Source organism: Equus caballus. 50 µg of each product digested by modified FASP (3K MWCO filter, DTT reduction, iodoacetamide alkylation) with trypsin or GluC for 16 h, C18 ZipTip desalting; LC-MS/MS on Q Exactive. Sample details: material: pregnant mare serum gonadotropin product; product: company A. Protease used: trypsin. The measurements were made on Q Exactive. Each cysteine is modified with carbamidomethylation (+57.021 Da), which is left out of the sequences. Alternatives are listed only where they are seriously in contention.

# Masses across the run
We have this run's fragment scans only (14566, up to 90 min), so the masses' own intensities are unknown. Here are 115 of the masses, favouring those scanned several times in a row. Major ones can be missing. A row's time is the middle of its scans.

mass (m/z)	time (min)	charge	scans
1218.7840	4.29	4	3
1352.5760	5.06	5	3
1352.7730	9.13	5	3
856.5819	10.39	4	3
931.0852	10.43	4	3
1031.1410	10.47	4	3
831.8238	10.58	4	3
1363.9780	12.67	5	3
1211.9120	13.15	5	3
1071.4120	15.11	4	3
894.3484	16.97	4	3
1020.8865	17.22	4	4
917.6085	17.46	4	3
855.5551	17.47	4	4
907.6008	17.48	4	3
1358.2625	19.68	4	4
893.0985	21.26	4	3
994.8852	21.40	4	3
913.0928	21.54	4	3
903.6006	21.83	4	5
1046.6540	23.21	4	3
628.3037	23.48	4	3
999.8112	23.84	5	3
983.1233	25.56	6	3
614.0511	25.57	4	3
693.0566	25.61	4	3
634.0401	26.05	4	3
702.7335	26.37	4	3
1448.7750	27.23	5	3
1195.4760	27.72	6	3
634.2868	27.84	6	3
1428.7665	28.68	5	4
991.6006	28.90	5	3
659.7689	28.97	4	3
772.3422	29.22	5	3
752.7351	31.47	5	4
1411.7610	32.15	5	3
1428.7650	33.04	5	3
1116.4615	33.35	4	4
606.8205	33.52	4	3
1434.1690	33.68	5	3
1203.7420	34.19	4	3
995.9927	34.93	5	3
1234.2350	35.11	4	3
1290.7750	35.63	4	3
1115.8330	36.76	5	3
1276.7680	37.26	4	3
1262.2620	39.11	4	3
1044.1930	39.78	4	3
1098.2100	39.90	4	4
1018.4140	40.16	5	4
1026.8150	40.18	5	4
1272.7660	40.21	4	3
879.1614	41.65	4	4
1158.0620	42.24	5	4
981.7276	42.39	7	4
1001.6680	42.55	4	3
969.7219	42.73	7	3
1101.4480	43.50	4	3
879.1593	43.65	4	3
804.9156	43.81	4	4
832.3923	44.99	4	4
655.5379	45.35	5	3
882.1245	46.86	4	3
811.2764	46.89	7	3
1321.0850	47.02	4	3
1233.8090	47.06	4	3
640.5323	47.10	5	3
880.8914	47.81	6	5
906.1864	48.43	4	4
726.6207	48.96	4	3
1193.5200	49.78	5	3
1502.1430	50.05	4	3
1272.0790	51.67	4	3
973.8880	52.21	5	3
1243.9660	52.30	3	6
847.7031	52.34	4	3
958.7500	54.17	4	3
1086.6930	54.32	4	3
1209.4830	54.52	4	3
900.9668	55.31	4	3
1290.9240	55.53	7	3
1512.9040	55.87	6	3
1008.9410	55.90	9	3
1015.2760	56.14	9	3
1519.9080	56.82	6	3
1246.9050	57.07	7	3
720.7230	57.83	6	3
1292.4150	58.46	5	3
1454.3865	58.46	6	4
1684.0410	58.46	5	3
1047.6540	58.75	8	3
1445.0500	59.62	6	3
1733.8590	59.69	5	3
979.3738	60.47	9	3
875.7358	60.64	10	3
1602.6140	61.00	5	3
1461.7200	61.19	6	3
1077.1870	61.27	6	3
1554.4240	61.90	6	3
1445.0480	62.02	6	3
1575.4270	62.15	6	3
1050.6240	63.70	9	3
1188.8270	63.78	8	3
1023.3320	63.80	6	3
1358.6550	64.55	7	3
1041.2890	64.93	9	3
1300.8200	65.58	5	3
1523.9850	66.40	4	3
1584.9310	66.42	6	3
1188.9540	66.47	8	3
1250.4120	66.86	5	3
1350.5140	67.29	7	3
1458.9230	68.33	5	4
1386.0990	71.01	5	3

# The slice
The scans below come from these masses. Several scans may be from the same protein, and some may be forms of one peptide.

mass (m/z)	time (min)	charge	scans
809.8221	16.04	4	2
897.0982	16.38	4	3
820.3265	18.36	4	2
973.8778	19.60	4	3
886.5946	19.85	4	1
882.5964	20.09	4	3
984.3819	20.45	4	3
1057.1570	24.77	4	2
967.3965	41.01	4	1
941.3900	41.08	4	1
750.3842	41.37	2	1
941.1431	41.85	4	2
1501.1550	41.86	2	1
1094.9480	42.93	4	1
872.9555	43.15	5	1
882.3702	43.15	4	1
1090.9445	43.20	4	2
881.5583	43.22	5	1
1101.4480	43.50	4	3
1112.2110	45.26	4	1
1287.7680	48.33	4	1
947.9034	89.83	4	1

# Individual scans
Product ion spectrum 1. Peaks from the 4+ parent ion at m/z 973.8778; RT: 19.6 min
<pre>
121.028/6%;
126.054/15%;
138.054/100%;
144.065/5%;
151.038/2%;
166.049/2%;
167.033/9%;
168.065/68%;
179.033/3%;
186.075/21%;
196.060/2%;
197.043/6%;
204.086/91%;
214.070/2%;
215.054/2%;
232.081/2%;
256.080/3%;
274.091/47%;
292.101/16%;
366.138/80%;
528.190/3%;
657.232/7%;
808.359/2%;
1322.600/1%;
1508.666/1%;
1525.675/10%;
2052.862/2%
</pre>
What each peak is: no assignments
Proposed sequence: no peptide assigned

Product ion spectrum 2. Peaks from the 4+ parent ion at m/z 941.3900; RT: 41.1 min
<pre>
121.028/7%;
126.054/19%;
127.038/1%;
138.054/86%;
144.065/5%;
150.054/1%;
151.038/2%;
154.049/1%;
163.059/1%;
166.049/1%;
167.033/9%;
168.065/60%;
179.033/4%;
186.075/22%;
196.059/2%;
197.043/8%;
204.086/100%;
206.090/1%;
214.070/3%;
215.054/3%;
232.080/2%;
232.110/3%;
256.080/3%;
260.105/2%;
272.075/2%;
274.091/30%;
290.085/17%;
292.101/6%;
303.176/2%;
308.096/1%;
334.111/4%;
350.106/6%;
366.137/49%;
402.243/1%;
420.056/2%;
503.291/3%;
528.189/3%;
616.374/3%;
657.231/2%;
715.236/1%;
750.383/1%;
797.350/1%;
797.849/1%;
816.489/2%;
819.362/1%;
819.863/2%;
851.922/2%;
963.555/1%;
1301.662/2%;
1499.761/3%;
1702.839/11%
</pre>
What each peak is:
y2+ +QR	303.176
y3+ +V	402.243
y4+ +T	503.291
y5+ +L	616.374
y7+ +SI	816.489
y8+ +F	963.555
b2+ +CV	260.105
a2+	232.110
HexNAc fragment oxonium	138.054
HexNAc fragment oxonium	144.065
HexNAc-2H2O oxonium	168.065
HexNAc-H2O oxonium	186.075
HexNAc oxonium	204.086
NeuAc-H2O oxonium	274.091
NeuGc-H2O oxonium	290.085
NeuAc oxonium	292.101
NeuGc oxonium	308.096
HexHexNAc oxonium	366.137
Hex2HexNAc oxonium	528.189
HexHexNAcNeuAc oxonium	657.231
Y0++	750.383
Y1++	851.922
Y0+	1499.761
Y1+	1702.839
Proposed sequence: CVYNFSILTVQR, glycosylated (about 2262 Da of glycan, composition uncertain), taking the precursor as the M+1 isotope peak
ID confidence: 90%
Protein: Lipocalin/cytosolic fatty-acid binding domain-containing protein (LOC100050100, A0A9L0RPN5)

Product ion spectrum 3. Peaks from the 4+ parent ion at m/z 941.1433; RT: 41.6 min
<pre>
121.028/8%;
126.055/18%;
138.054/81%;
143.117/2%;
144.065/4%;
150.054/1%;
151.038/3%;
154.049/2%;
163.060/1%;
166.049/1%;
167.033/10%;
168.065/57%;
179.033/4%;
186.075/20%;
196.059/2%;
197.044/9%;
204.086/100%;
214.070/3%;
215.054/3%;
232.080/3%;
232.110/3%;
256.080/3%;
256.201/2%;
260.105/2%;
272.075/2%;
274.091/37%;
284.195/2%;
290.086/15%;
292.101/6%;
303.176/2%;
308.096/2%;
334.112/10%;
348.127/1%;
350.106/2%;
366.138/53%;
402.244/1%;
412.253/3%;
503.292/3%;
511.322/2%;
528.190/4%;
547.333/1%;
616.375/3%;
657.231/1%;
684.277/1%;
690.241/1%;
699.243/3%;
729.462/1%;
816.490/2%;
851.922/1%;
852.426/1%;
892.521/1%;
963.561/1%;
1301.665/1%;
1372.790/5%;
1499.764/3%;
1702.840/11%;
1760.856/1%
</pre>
What each peak is:
y2+ +QR	303.176
y3+ +V	402.244
y4+ +T	503.292
y5+ +L	616.375
y6+ +I	729.462
y7+ +S	816.490
y8+ +F	963.561
b2+ +CV	260.105
b5+ +YNF	684.277
a2+	232.110
HexNAc fragment oxonium	138.054
HexNAc fragment oxonium	144.065
HexNAc-2H2O oxonium	168.065
HexNAc-H2O oxonium	186.075
HexNAc oxonium	204.086
NeuAc-H2O oxonium	274.091
NeuGc-H2O oxonium	290.086
NeuAc oxonium	292.101
NeuGc oxonium	308.096
HexHexNAc oxonium	366.138
Hex2HexNAc oxonium	528.190
HexHexNAcNeuAc oxonium	657.231
Y1++	851.922
Y0+	1499.764
Y1+	1702.840
Y1++ iso1	852.426
Proposed sequence: CVYN(+2261.79)FSILTVQR
ID confidence: 90%
Protein: Lipocalin/cytosolic fatty-acid binding domain-containing protein (LOC100050100, A0A9L0RPN5)

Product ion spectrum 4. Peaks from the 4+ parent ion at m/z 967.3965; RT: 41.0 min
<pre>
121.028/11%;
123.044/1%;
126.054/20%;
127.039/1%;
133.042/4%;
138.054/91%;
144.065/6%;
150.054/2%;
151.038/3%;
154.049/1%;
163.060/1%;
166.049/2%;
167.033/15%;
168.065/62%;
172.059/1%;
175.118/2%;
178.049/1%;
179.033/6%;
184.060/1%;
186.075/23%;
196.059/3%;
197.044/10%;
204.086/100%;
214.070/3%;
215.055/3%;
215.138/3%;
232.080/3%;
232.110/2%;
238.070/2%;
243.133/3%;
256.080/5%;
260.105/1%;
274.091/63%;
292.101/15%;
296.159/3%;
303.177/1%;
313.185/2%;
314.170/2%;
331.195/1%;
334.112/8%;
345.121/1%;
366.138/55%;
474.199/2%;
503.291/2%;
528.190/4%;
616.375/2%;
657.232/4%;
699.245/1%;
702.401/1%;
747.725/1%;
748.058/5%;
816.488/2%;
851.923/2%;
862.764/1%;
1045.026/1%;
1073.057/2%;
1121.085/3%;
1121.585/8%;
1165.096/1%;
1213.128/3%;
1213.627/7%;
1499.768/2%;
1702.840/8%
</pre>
What each peak is:
y1+ +R	175.118
y2+ +Q	303.177
y4+ +TV	503.291
y5+ +L	616.375
y7+ +SI	816.488
b2+ +CV	260.105
a1+	133.042
a2+	232.110
HexNAc fragment oxonium	138.054
HexNAc fragment oxonium	144.065
HexNAc-2H2O oxonium	168.065
HexNAc-H2O oxonium	186.075
HexNAc oxonium	204.086
NeuAc-H2O oxonium	274.091
NeuAc oxonium	292.101
HexHexNAc oxonium	366.138
Hex2HexNAc oxonium	528.190
HexHexNAcNeuAc oxonium	657.232
Y1++	851.923
Y0+	1499.768
Y1+	1702.840
int(LT)	215.138
Proposed sequence: CVYNFSILTVQR carrying about 2367 Da of N-glycan of unsettled composition
ID confidence: 90%
Protein: Lipocalin/cytosolic fatty-acid binding domain-containing protein (LOC100050100, A0A9L0RPN5)

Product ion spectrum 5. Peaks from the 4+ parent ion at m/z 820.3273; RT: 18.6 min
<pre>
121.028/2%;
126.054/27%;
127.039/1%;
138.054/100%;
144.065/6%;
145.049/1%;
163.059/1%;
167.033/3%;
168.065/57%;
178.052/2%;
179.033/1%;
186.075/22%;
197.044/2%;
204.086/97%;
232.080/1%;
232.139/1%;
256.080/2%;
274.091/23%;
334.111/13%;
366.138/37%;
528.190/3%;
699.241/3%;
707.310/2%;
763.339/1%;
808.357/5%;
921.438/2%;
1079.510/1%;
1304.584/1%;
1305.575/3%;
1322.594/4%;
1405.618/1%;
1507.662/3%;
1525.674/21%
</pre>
What each peak is:
y2+ +GR	232.139
y6+	707.310
y7+ +T	808.357
y8+ +I	921.438
y10+ +GT	1079.510
HexNAc fragment oxonium	138.054
HexNAc fragment oxonium	144.065
HexNAc-2H2O oxonium	168.065
HexNAc-H2O oxonium	186.075
HexNAc oxonium	204.086
NeuAc-H2O oxonium	274.091
HexHexNAc oxonium	366.138
Hex2HexNAc oxonium	528.190
Y1++	763.339
Y0+	1322.594
Y1+	1525.674
Proposed sequence: ENGTITTNEMGR with an N-glycan of about 1955 Da, composition not settled, taking the precursor as the M+1 isotope peak
ID confidence: 90%
Protein: Lipocalin/cytosolic fatty-acid binding domain-containing protein (LOC100050100, A0A9L0RPN5)

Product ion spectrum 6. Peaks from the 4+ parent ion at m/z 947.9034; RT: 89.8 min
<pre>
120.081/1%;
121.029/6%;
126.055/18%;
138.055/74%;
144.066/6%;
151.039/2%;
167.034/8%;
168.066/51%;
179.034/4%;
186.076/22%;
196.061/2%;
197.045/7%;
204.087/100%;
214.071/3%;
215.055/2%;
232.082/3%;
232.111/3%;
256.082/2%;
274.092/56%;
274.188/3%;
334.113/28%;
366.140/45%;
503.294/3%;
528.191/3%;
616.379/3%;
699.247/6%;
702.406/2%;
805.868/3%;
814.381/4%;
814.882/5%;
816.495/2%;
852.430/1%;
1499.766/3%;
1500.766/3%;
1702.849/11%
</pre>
What each peak is:
y4+	503.294
y5+ +L	616.379
y7+ +SI	816.495
a2+	232.111
HexNAc fragment oxonium	138.055
HexNAc fragment oxonium	144.066
HexNAc-2H2O oxonium	168.066
HexNAc-H2O oxonium	186.076
HexNAc oxonium	204.087
NeuAc-H2O oxonium	274.092
HexHexNAc oxonium	366.140
Hex2HexNAc oxonium	528.191
Y0+	1499.766
Y1+	1702.849
immonium F	120.081
Y0+ iso1	1500.766
Proposed sequence: CVYNFSILTVQR carrying about 2288 Da of N-glycan of unsettled composition, taking the precursor as the M+1 isotope peak
ID confidence: 90%
Protein: Lipocalin/cytosolic fatty-acid binding domain-containing protein (LOC100050100, A0A9L0RPN5)

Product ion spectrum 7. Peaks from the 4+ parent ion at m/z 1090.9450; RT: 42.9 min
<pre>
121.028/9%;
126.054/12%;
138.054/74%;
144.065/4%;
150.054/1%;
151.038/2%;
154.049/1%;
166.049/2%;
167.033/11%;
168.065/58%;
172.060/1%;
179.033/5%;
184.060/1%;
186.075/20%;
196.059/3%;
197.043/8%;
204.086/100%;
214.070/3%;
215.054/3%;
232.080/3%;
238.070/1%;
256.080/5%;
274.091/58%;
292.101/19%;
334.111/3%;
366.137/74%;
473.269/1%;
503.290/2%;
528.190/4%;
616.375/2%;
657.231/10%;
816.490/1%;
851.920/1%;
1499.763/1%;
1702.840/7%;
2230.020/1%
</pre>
What each peak is:
y4+	503.290
y5+ +L	616.375
y7+ +SI	816.490
HexNAc fragment oxonium	138.054
HexNAc fragment oxonium	144.065
HexNAc-2H2O oxonium	168.065
HexNAc-H2O oxonium	186.075
HexNAc oxonium	204.086
NeuAc-H2O oxonium	274.091
NeuAc oxonium	292.101
HexHexNAc oxonium	366.137
Hex2HexNAc oxonium	528.190
HexHexNAcNeuAc oxonium	657.231
Y1++	851.920
Y0+	1499.763
Y1+	1702.840
Y4+	2230.020
Proposed sequence: CVYN(+2861.00)FSILTVQR
ID confidence: 90%
Protein: Lipocalin/cytosolic fatty-acid binding domain-containing protein (LOC100050100, A0A9L0RPN5)

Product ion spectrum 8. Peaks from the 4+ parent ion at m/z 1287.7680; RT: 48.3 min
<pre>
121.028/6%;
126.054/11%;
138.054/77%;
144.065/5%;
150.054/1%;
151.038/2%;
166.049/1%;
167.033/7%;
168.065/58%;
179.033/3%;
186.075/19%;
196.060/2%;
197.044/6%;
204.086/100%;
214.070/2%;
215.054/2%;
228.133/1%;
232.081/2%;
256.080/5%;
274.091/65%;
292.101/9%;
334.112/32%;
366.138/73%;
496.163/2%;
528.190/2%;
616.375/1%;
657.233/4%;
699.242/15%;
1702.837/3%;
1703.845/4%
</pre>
What each peak is: no assignments
Proposed sequence: no peptide assigned

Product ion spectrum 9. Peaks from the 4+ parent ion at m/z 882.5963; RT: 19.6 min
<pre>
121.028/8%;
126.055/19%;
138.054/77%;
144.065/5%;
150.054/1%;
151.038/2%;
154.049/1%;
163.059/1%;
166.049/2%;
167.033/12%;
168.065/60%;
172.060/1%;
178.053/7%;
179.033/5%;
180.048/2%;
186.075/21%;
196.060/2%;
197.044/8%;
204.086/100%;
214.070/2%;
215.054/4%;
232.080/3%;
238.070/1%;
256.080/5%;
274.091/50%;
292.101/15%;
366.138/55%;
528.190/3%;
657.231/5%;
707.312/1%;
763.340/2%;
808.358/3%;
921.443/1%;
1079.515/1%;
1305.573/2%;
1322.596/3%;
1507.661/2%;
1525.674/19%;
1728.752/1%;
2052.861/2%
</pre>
What each peak is:
y6+	707.312
y7+ +T	808.358
y8+ +I	921.443
y10+ +GT	1079.515
HexNAc fragment oxonium	138.054
HexNAc fragment oxonium	144.065
HexNAc-2H2O oxonium	168.065
HexNAc-H2O oxonium	186.075
HexNAc oxonium	204.086
NeuAc-H2O oxonium	274.091
NeuAc oxonium	292.101
HexHexNAc oxonium	366.138
Hex2HexNAc oxonium	528.190
HexHexNAcNeuAc oxonium	657.231
Y1++	763.340
Y0+	1322.596
Y1+	1525.674
Y2+	1728.752
Y4+	2052.861
Proposed sequence: EN(+2204.77)GTITTNEMGR
ID confidence: 90%
Protein: Lipocalin/cytosolic fatty-acid binding domain-containing protein (LOC100050100, A0A9L0RPN5)

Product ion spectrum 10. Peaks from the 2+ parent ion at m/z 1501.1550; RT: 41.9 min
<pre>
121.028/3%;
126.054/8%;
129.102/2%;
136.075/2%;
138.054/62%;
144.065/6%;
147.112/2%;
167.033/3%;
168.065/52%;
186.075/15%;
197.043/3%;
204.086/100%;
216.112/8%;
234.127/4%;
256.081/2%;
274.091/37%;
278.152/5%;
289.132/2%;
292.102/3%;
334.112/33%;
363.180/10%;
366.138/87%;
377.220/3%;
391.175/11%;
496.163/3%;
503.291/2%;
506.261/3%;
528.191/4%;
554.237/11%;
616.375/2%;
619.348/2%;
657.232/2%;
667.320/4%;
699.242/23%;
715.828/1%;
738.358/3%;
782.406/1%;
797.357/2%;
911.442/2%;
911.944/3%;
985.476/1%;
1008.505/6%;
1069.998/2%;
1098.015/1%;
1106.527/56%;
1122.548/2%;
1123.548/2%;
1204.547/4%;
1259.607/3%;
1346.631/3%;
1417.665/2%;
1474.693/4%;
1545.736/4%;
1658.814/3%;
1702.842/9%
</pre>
What each peak is: no assignments
Proposed sequence: no peptide assigned

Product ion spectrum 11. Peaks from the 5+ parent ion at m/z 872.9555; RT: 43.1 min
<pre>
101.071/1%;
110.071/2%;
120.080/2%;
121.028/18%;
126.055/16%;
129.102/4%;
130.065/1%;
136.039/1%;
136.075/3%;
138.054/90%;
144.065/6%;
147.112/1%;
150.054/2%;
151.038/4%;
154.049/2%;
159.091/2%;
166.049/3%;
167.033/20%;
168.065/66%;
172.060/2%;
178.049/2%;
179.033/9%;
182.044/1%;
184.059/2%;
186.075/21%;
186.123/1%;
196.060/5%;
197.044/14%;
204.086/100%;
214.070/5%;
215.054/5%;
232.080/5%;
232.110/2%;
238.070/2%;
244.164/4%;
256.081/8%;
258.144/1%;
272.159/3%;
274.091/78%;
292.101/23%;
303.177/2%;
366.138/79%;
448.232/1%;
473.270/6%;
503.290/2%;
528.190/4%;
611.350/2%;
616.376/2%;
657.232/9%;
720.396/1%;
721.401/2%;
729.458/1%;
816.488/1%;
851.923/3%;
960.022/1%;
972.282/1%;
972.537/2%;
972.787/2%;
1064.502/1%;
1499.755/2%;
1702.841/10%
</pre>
What each peak is:
y2+ +QR	303.177
y4+ +TV	503.290
y5+ +L	616.376
y6+ +I	729.458
y7+ +S	816.488
a2+	232.110
HexNAc fragment oxonium	138.054
HexNAc fragment oxonium	144.065
HexNAc-2H2O oxonium	168.065
HexNAc-H2O oxonium	186.075
HexNAc oxonium	204.086
NeuAc-H2O oxonium	274.091
NeuAc oxonium	292.101
HexHexNAc oxonium	366.138
Hex2HexNAc oxonium	528.190
HexHexNAcNeuAc oxonium	657.232
Y1++	851.923
Y0+	1499.755
Y1+	1702.841
immonium Q	101.071
immonium F	120.080
immonium Y	136.075
Proposed sequence: CVYN(+2861.00)FSILTVQR
ID confidence: 90%
Protein: Lipocalin/cytosolic fatty-acid binding domain-containing protein (LOC100050100, A0A9L0RPN5)

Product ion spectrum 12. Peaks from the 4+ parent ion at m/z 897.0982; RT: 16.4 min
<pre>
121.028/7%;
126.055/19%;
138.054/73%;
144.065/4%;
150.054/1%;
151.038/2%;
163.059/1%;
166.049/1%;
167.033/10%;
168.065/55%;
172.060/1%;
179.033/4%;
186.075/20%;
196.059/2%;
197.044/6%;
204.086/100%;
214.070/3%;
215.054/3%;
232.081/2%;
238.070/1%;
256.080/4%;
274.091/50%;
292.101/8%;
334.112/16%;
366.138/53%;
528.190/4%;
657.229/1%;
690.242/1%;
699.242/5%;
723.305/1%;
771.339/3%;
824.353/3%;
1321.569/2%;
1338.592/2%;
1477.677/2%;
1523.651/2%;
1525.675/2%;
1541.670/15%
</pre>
What each peak is: no assignments
Proposed sequence: not identified

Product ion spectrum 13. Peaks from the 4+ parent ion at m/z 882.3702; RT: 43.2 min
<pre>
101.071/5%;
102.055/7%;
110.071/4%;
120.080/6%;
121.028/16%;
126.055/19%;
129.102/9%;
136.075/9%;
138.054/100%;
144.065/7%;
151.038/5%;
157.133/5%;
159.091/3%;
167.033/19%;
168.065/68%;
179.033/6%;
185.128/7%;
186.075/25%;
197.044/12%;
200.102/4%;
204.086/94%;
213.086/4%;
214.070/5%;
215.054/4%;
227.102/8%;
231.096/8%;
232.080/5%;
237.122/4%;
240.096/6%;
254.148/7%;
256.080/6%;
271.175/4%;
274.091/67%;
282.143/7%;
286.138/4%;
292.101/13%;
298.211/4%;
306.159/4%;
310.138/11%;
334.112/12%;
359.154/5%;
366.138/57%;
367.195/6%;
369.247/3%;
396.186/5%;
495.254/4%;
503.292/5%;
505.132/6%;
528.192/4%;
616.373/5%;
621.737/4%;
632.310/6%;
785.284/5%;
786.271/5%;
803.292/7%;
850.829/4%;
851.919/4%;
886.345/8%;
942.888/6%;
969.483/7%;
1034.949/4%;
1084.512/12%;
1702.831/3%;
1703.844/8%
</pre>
What each peak is: no assignments
Proposed sequence: no confident match

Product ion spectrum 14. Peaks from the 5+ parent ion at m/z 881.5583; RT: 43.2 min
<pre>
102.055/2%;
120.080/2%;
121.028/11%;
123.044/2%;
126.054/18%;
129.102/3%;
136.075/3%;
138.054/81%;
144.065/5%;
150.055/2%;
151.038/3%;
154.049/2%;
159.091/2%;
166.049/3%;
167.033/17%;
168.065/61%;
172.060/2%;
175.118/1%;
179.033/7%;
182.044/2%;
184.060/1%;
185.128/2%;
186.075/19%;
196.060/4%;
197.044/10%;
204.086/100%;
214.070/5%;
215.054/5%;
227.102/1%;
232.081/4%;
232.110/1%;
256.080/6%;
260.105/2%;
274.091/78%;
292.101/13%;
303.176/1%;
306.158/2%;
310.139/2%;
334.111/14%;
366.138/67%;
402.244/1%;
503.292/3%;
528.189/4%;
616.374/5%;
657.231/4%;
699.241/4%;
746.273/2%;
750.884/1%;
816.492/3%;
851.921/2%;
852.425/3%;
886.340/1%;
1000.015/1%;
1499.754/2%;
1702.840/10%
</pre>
What each peak is:
y1+ +R	175.118
y2+ +Q	303.176
y3+ +V	402.244
y4+ +T	503.292
y5+ +L	616.374
y7+ +SI	816.492
b2+ +CV	260.105
a2+	232.110
HexNAc fragment oxonium	138.054
HexNAc fragment oxonium	144.065
HexNAc-2H2O oxonium	168.065
HexNAc-H2O oxonium	186.075
HexNAc oxonium	204.086
NeuAc-H2O oxonium	274.091
NeuAc oxonium	292.101
HexHexNAc oxonium	366.138
Hex2HexNAc oxonium	528.189
HexHexNAcNeuAc oxonium	657.231
Y1++	851.921
Y0+	1499.754
Y1+	1702.840
immonium F	120.080
immonium Y	136.075
Y1++ iso1	852.425
Proposed sequence: CVYNFSILTVQR, glycosylated (about 2902 Da of glycan, composition uncertain), taking the precursor as the M+2 isotope peak
ID confidence: 90%
Protein: Lipocalin/cytosolic fatty-acid binding domain-containing protein (LOC100050100, A0A9L0RPN5)

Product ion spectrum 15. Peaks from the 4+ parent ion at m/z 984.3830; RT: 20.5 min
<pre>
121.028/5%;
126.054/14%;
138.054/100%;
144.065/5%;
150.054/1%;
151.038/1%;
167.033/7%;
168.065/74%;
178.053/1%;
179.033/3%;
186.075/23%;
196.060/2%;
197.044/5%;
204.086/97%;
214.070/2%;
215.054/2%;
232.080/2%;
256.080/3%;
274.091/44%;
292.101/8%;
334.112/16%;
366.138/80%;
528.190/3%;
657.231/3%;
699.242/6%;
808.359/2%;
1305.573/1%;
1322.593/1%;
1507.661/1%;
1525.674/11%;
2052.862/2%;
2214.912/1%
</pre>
What each peak is: no assignments
Proposed sequence: unidentified

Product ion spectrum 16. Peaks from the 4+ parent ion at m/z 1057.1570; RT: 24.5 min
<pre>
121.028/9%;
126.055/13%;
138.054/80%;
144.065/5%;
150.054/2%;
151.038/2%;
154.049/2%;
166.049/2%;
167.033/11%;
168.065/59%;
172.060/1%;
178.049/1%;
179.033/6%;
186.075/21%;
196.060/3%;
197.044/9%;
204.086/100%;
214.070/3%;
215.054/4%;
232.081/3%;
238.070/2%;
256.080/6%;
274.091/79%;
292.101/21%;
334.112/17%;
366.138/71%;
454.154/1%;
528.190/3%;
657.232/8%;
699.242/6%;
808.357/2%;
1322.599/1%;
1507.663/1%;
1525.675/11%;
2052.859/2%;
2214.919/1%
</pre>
What each peak is: no assignments
Proposed sequence: none found

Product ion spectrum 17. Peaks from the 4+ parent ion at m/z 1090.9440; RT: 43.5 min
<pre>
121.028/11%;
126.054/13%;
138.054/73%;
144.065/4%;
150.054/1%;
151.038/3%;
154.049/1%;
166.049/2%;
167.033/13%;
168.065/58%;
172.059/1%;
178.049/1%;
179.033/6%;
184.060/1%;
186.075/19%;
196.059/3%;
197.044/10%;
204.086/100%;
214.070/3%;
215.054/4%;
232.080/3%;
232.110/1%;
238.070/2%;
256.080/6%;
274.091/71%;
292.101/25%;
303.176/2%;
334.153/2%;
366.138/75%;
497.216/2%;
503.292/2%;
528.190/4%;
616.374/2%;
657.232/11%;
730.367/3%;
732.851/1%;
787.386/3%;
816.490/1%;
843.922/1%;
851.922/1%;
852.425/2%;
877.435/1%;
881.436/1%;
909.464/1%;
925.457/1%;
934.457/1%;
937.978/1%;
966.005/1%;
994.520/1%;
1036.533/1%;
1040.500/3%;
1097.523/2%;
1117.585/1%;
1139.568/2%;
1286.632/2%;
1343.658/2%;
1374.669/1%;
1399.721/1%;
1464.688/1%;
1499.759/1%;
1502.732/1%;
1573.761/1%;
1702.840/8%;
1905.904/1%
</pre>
What each peak is:
y2+ +QR	303.176
y4+ +TV	503.292
y5+ +L	616.374
y7+ +SI	816.490
a2+	232.110
HexNAc fragment oxonium	138.054
HexNAc fragment oxonium	144.065
HexNAc-2H2O oxonium	168.065
HexNAc-H2O oxonium	186.075
HexNAc oxonium	204.086
NeuAc-H2O oxonium	274.091
NeuAc oxonium	292.101
HexHexNAc oxonium	366.138
Hex2HexNAc oxonium	528.190
HexHexNAcNeuAc oxonium	657.232
Y1++	851.922
Y0+	1499.759
Y1+	1702.840
Y2+	1905.904
Y1++ iso1	852.425
Proposed sequence: CVYN(+2861.00)FSILTVQR
ID confidence: 90%
Protein: Lipocalin/cytosolic fatty-acid binding domain-containing protein (LOC100050100, A0A9L0RPN5)

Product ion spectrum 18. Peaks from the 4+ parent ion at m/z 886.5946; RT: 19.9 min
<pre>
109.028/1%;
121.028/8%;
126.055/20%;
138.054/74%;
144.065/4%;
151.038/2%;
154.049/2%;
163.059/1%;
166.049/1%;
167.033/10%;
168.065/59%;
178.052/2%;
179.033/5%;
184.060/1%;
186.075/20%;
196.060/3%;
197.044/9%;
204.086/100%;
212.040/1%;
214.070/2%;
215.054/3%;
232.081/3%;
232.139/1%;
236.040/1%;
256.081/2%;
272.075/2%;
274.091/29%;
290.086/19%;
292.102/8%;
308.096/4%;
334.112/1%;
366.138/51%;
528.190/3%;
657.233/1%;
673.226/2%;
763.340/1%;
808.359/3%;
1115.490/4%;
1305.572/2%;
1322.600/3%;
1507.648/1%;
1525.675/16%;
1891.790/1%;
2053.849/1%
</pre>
What each peak is: no assignments
Proposed sequence: none found

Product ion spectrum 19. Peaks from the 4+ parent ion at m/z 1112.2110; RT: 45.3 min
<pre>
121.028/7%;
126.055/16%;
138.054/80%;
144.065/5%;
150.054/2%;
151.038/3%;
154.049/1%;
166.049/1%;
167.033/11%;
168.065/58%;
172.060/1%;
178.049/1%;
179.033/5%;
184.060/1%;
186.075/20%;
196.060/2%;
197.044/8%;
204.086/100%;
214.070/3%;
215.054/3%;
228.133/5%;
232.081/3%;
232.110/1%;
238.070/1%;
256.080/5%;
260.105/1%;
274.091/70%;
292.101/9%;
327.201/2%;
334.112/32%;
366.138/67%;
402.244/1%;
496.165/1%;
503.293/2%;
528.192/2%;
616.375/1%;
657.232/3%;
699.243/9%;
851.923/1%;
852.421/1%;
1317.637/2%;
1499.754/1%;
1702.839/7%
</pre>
What each peak is:
y3+ +VQR	402.244
y4+ +T	503.293
y5+ +L	616.375
b2+ +CV	260.105
a2+	232.110
HexNAc fragment oxonium	138.054
HexNAc fragment oxonium	144.065
HexNAc-2H2O oxonium	168.065
HexNAc-H2O oxonium	186.075
HexNAc oxonium	204.086
NeuAc-H2O oxonium	274.091
NeuAc oxonium	292.101
HexHexNAc oxonium	366.138
Hex2HexNAc oxonium	528.192
HexHexNAcNeuAc oxonium	657.232
Y1++	851.923
Y0+	1499.754
Y1+	1702.839
int(VQ)	228.133
Y1++ iso1	852.421
Proposed sequence: CVYNFSILTVQR carrying about 2944 Da of N-glycan of unsettled composition, taking the precursor as the M+2 isotope peak
ID confidence: 90%
Protein: Lipocalin/cytosolic fatty-acid binding domain-containing protein (LOC100050100, A0A9L0RPN5)

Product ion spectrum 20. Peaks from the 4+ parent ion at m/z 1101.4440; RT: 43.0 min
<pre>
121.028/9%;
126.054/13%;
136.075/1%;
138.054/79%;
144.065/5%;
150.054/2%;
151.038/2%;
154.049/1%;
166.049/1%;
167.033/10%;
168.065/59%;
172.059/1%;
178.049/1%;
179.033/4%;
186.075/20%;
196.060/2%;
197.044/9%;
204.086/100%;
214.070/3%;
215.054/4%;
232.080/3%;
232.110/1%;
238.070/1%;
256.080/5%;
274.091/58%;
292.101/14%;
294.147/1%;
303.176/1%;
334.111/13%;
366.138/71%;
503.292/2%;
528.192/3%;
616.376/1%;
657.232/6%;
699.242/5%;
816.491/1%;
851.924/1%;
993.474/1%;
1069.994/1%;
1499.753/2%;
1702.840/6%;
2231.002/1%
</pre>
What each peak is:
y2+ +QR	303.176
y4+ +TV	503.292
y5+ +L	616.376
y7+ +SI	816.491
a2+	232.110
HexNAc fragment oxonium	138.054
HexNAc fragment oxonium	144.065
HexNAc-2H2O oxonium	168.065
HexNAc-H2O oxonium	186.075
HexNAc oxonium	204.086
NeuAc-H2O oxonium	274.091
NeuAc oxonium	292.101
HexHexNAc oxonium	366.138
Hex2HexNAc oxonium	528.192
HexHexNAcNeuAc oxonium	657.232
Y1++	851.924
Y0+	1499.753
Y1+	1702.840
immonium Y	136.075
Proposed sequence: CVYNFSILTVQR carrying about 2902 Da of N-glycan of unsettled composition, taking the precursor as the M+1 isotope peak
ID confidence: 90%
Protein: Lipocalin/cytosolic fatty-acid binding domain-containing protein (LOC100050100, A0A9L0RPN5)

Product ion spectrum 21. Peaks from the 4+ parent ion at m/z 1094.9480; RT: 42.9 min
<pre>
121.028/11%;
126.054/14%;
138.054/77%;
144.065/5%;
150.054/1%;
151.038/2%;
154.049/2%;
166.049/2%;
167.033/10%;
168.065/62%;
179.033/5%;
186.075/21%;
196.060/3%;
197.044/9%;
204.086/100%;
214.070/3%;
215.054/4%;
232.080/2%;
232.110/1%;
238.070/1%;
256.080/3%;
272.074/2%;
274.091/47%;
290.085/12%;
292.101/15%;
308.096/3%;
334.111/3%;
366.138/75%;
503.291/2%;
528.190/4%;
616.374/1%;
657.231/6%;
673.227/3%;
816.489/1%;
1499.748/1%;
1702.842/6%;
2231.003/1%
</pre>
What each peak is:
y4+	503.291
y5+ +L	616.374
y7+ +SI	816.489
a2+	232.110
HexNAc fragment oxonium	138.054
HexNAc fragment oxonium	144.065
HexNAc-2H2O oxonium	168.065
HexNAc-H2O oxonium	186.075
HexNAc oxonium	204.086
NeuAc-H2O oxonium	274.091
NeuGc-H2O oxonium	290.085
NeuAc oxonium	292.101
NeuGc oxonium	308.096
HexHexNAc oxonium	366.138
Hex2HexNAc oxonium	528.190
HexHexNAcNeuAc oxonium	657.231
Y0+	1499.748
Y1+	1702.842
Proposed sequence: CVYN(+2876.99)FSILTVQR
ID confidence: 90%
Protein: Lipocalin/cytosolic fatty-acid binding domain-containing protein (LOC100050100, A0A9L0RPN5)

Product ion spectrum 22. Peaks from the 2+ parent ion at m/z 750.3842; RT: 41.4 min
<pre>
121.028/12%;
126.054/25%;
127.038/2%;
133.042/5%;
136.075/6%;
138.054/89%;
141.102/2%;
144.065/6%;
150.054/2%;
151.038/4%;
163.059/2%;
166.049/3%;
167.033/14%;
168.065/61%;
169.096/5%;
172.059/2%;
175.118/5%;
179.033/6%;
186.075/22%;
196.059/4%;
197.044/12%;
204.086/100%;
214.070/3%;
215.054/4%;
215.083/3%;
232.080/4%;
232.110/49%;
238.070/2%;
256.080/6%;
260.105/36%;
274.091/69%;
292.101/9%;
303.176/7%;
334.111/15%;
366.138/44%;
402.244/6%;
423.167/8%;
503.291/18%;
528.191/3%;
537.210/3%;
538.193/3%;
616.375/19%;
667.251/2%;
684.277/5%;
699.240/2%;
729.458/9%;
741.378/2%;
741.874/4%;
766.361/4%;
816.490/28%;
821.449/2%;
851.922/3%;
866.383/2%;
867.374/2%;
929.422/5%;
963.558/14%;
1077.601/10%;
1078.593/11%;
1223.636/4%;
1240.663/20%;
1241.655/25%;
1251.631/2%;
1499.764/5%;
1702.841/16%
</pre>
What each peak is:
y1+ +R	175.118
y2+ +Q	303.176
y3+ +V	402.244
y4+ +T	503.291
y5+ +L	616.375
y6+ +I	729.458
y7+ +S	816.490
y8+ +F	963.558
y9+ +N	1077.601
y10+ +Y	1240.663
b2+ +CV	260.105
b3+ +Y	423.167
b4+ +N	537.210
b5+ +F	684.277
y10-NH3+	1223.636
b5-NH3+	667.251
b7-H2O+	866.383
b7-NH3+	867.374
a1+	133.042
a2+	232.110
p-H2O++	741.378
p-NH3++	741.874
p+	1499.764
immonium Y	136.075
Proposed sequence: CVYNFSILTVQR
ID confidence: 99%
Protein: Lipocalin/cytosolic fatty-acid binding domain-containing protein (LOC100050100, A0A9L0RPN5)

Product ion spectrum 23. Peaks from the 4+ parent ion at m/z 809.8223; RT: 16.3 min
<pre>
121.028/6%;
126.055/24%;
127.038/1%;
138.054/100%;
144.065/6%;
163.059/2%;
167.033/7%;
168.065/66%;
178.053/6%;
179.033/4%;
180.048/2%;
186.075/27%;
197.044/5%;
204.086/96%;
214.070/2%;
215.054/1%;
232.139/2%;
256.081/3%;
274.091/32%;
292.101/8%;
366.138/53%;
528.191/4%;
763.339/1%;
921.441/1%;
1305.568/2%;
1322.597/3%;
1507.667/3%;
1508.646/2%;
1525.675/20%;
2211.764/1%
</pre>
What each peak is: no assignments
Proposed sequence: no reliable match

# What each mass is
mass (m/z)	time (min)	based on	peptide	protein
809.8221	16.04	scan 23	no label	-
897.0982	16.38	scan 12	no label	-
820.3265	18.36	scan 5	ENGTITTNEMGR plus an N-glycan near 1955 Da; its composition is open, taking the precursor as the M+1 isotope peak	Lipocalin/cytosolic fatty-acid binding domain-containing protein (A0A9L0RPN5)
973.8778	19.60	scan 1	no label	-
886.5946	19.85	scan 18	no label	-
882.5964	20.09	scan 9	EN(+2204.77)GTITTNEMGR	Lipocalin/cytosolic fatty-acid binding domain-containing protein (A0A9L0RPN5)
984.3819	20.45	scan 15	no label	-
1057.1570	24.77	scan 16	no label	-
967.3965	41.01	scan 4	CVYNFSILTVQR plus an N-glycan near 2367 Da; its composition is open	Lipocalin/cytosolic fatty-acid binding domain-containing protein (A0A9L0RPN5)
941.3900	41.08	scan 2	CVYNFSILTVQR with an N-glycan of about 2262 Da, composition not settled, taking the precursor as the M+1 isotope peak	Lipocalin/cytosolic fatty-acid binding domain-containing protein (A0A9L0RPN5)
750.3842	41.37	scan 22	CVYNFSILTVQR	Lipocalin/cytosolic fatty-acid binding domain-containing protein (A0A9L0RPN5)
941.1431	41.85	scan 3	CVYN(+2261.79)FSILTVQR	Lipocalin/cytosolic fatty-acid binding domain-containing protein (A0A9L0RPN5)
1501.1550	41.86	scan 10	no label	-
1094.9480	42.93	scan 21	CVYN(+2876.99)FSILTVQR	Lipocalin/cytosolic fatty-acid binding domain-containing protein (A0A9L0RPN5)
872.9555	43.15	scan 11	CVYN(+2861.00)FSILTVQR	Lipocalin/cytosolic fatty-acid binding domain-containing protein (A0A9L0RPN5)
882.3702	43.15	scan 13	no label	-
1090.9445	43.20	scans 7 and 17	CVYN(+2861.00)FSILTVQR	Lipocalin/cytosolic fatty-acid binding domain-containing protein (A0A9L0RPN5)
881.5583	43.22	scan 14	CVYNFSILTVQR with an N-glycan of about 2902 Da, composition not settled, taking the precursor as the M+2 isotope peak	Lipocalin/cytosolic fatty-acid binding domain-containing protein (A0A9L0RPN5)
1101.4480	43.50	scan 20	CVYNFSILTVQR carrying about 2902 Da of N-glycan of unsettled composition, taking the precursor as the M+1 isotope peak	Lipocalin/cytosolic fatty-acid binding domain-containing protein (A0A9L0RPN5)
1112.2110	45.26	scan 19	CVYNFSILTVQR plus an N-glycan near 2944 Da; its composition is open, taking the precursor as the M+2 isotope peak	Lipocalin/cytosolic fatty-acid binding domain-containing protein (A0A9L0RPN5)
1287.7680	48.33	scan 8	no label	-
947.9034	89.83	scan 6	CVYNFSILTVQR plus an N-glycan near 2288 Da; its composition is open, taking the precursor as the M+1 isotope peak	Lipocalin/cytosolic fatty-acid binding domain-containing protein (A0A9L0RPN5)

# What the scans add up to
- Scans 2, 3, 4, 5, 6, 7, 9, 11, 14, 17, 19, 20, 21 and 22: 2 peptides of Lipocalin/cytosolic fatty-acid binding domain-containing protein (LOC100050100, A0A9L0RPN5). These scans cover residues 90-113 of its 201 residues.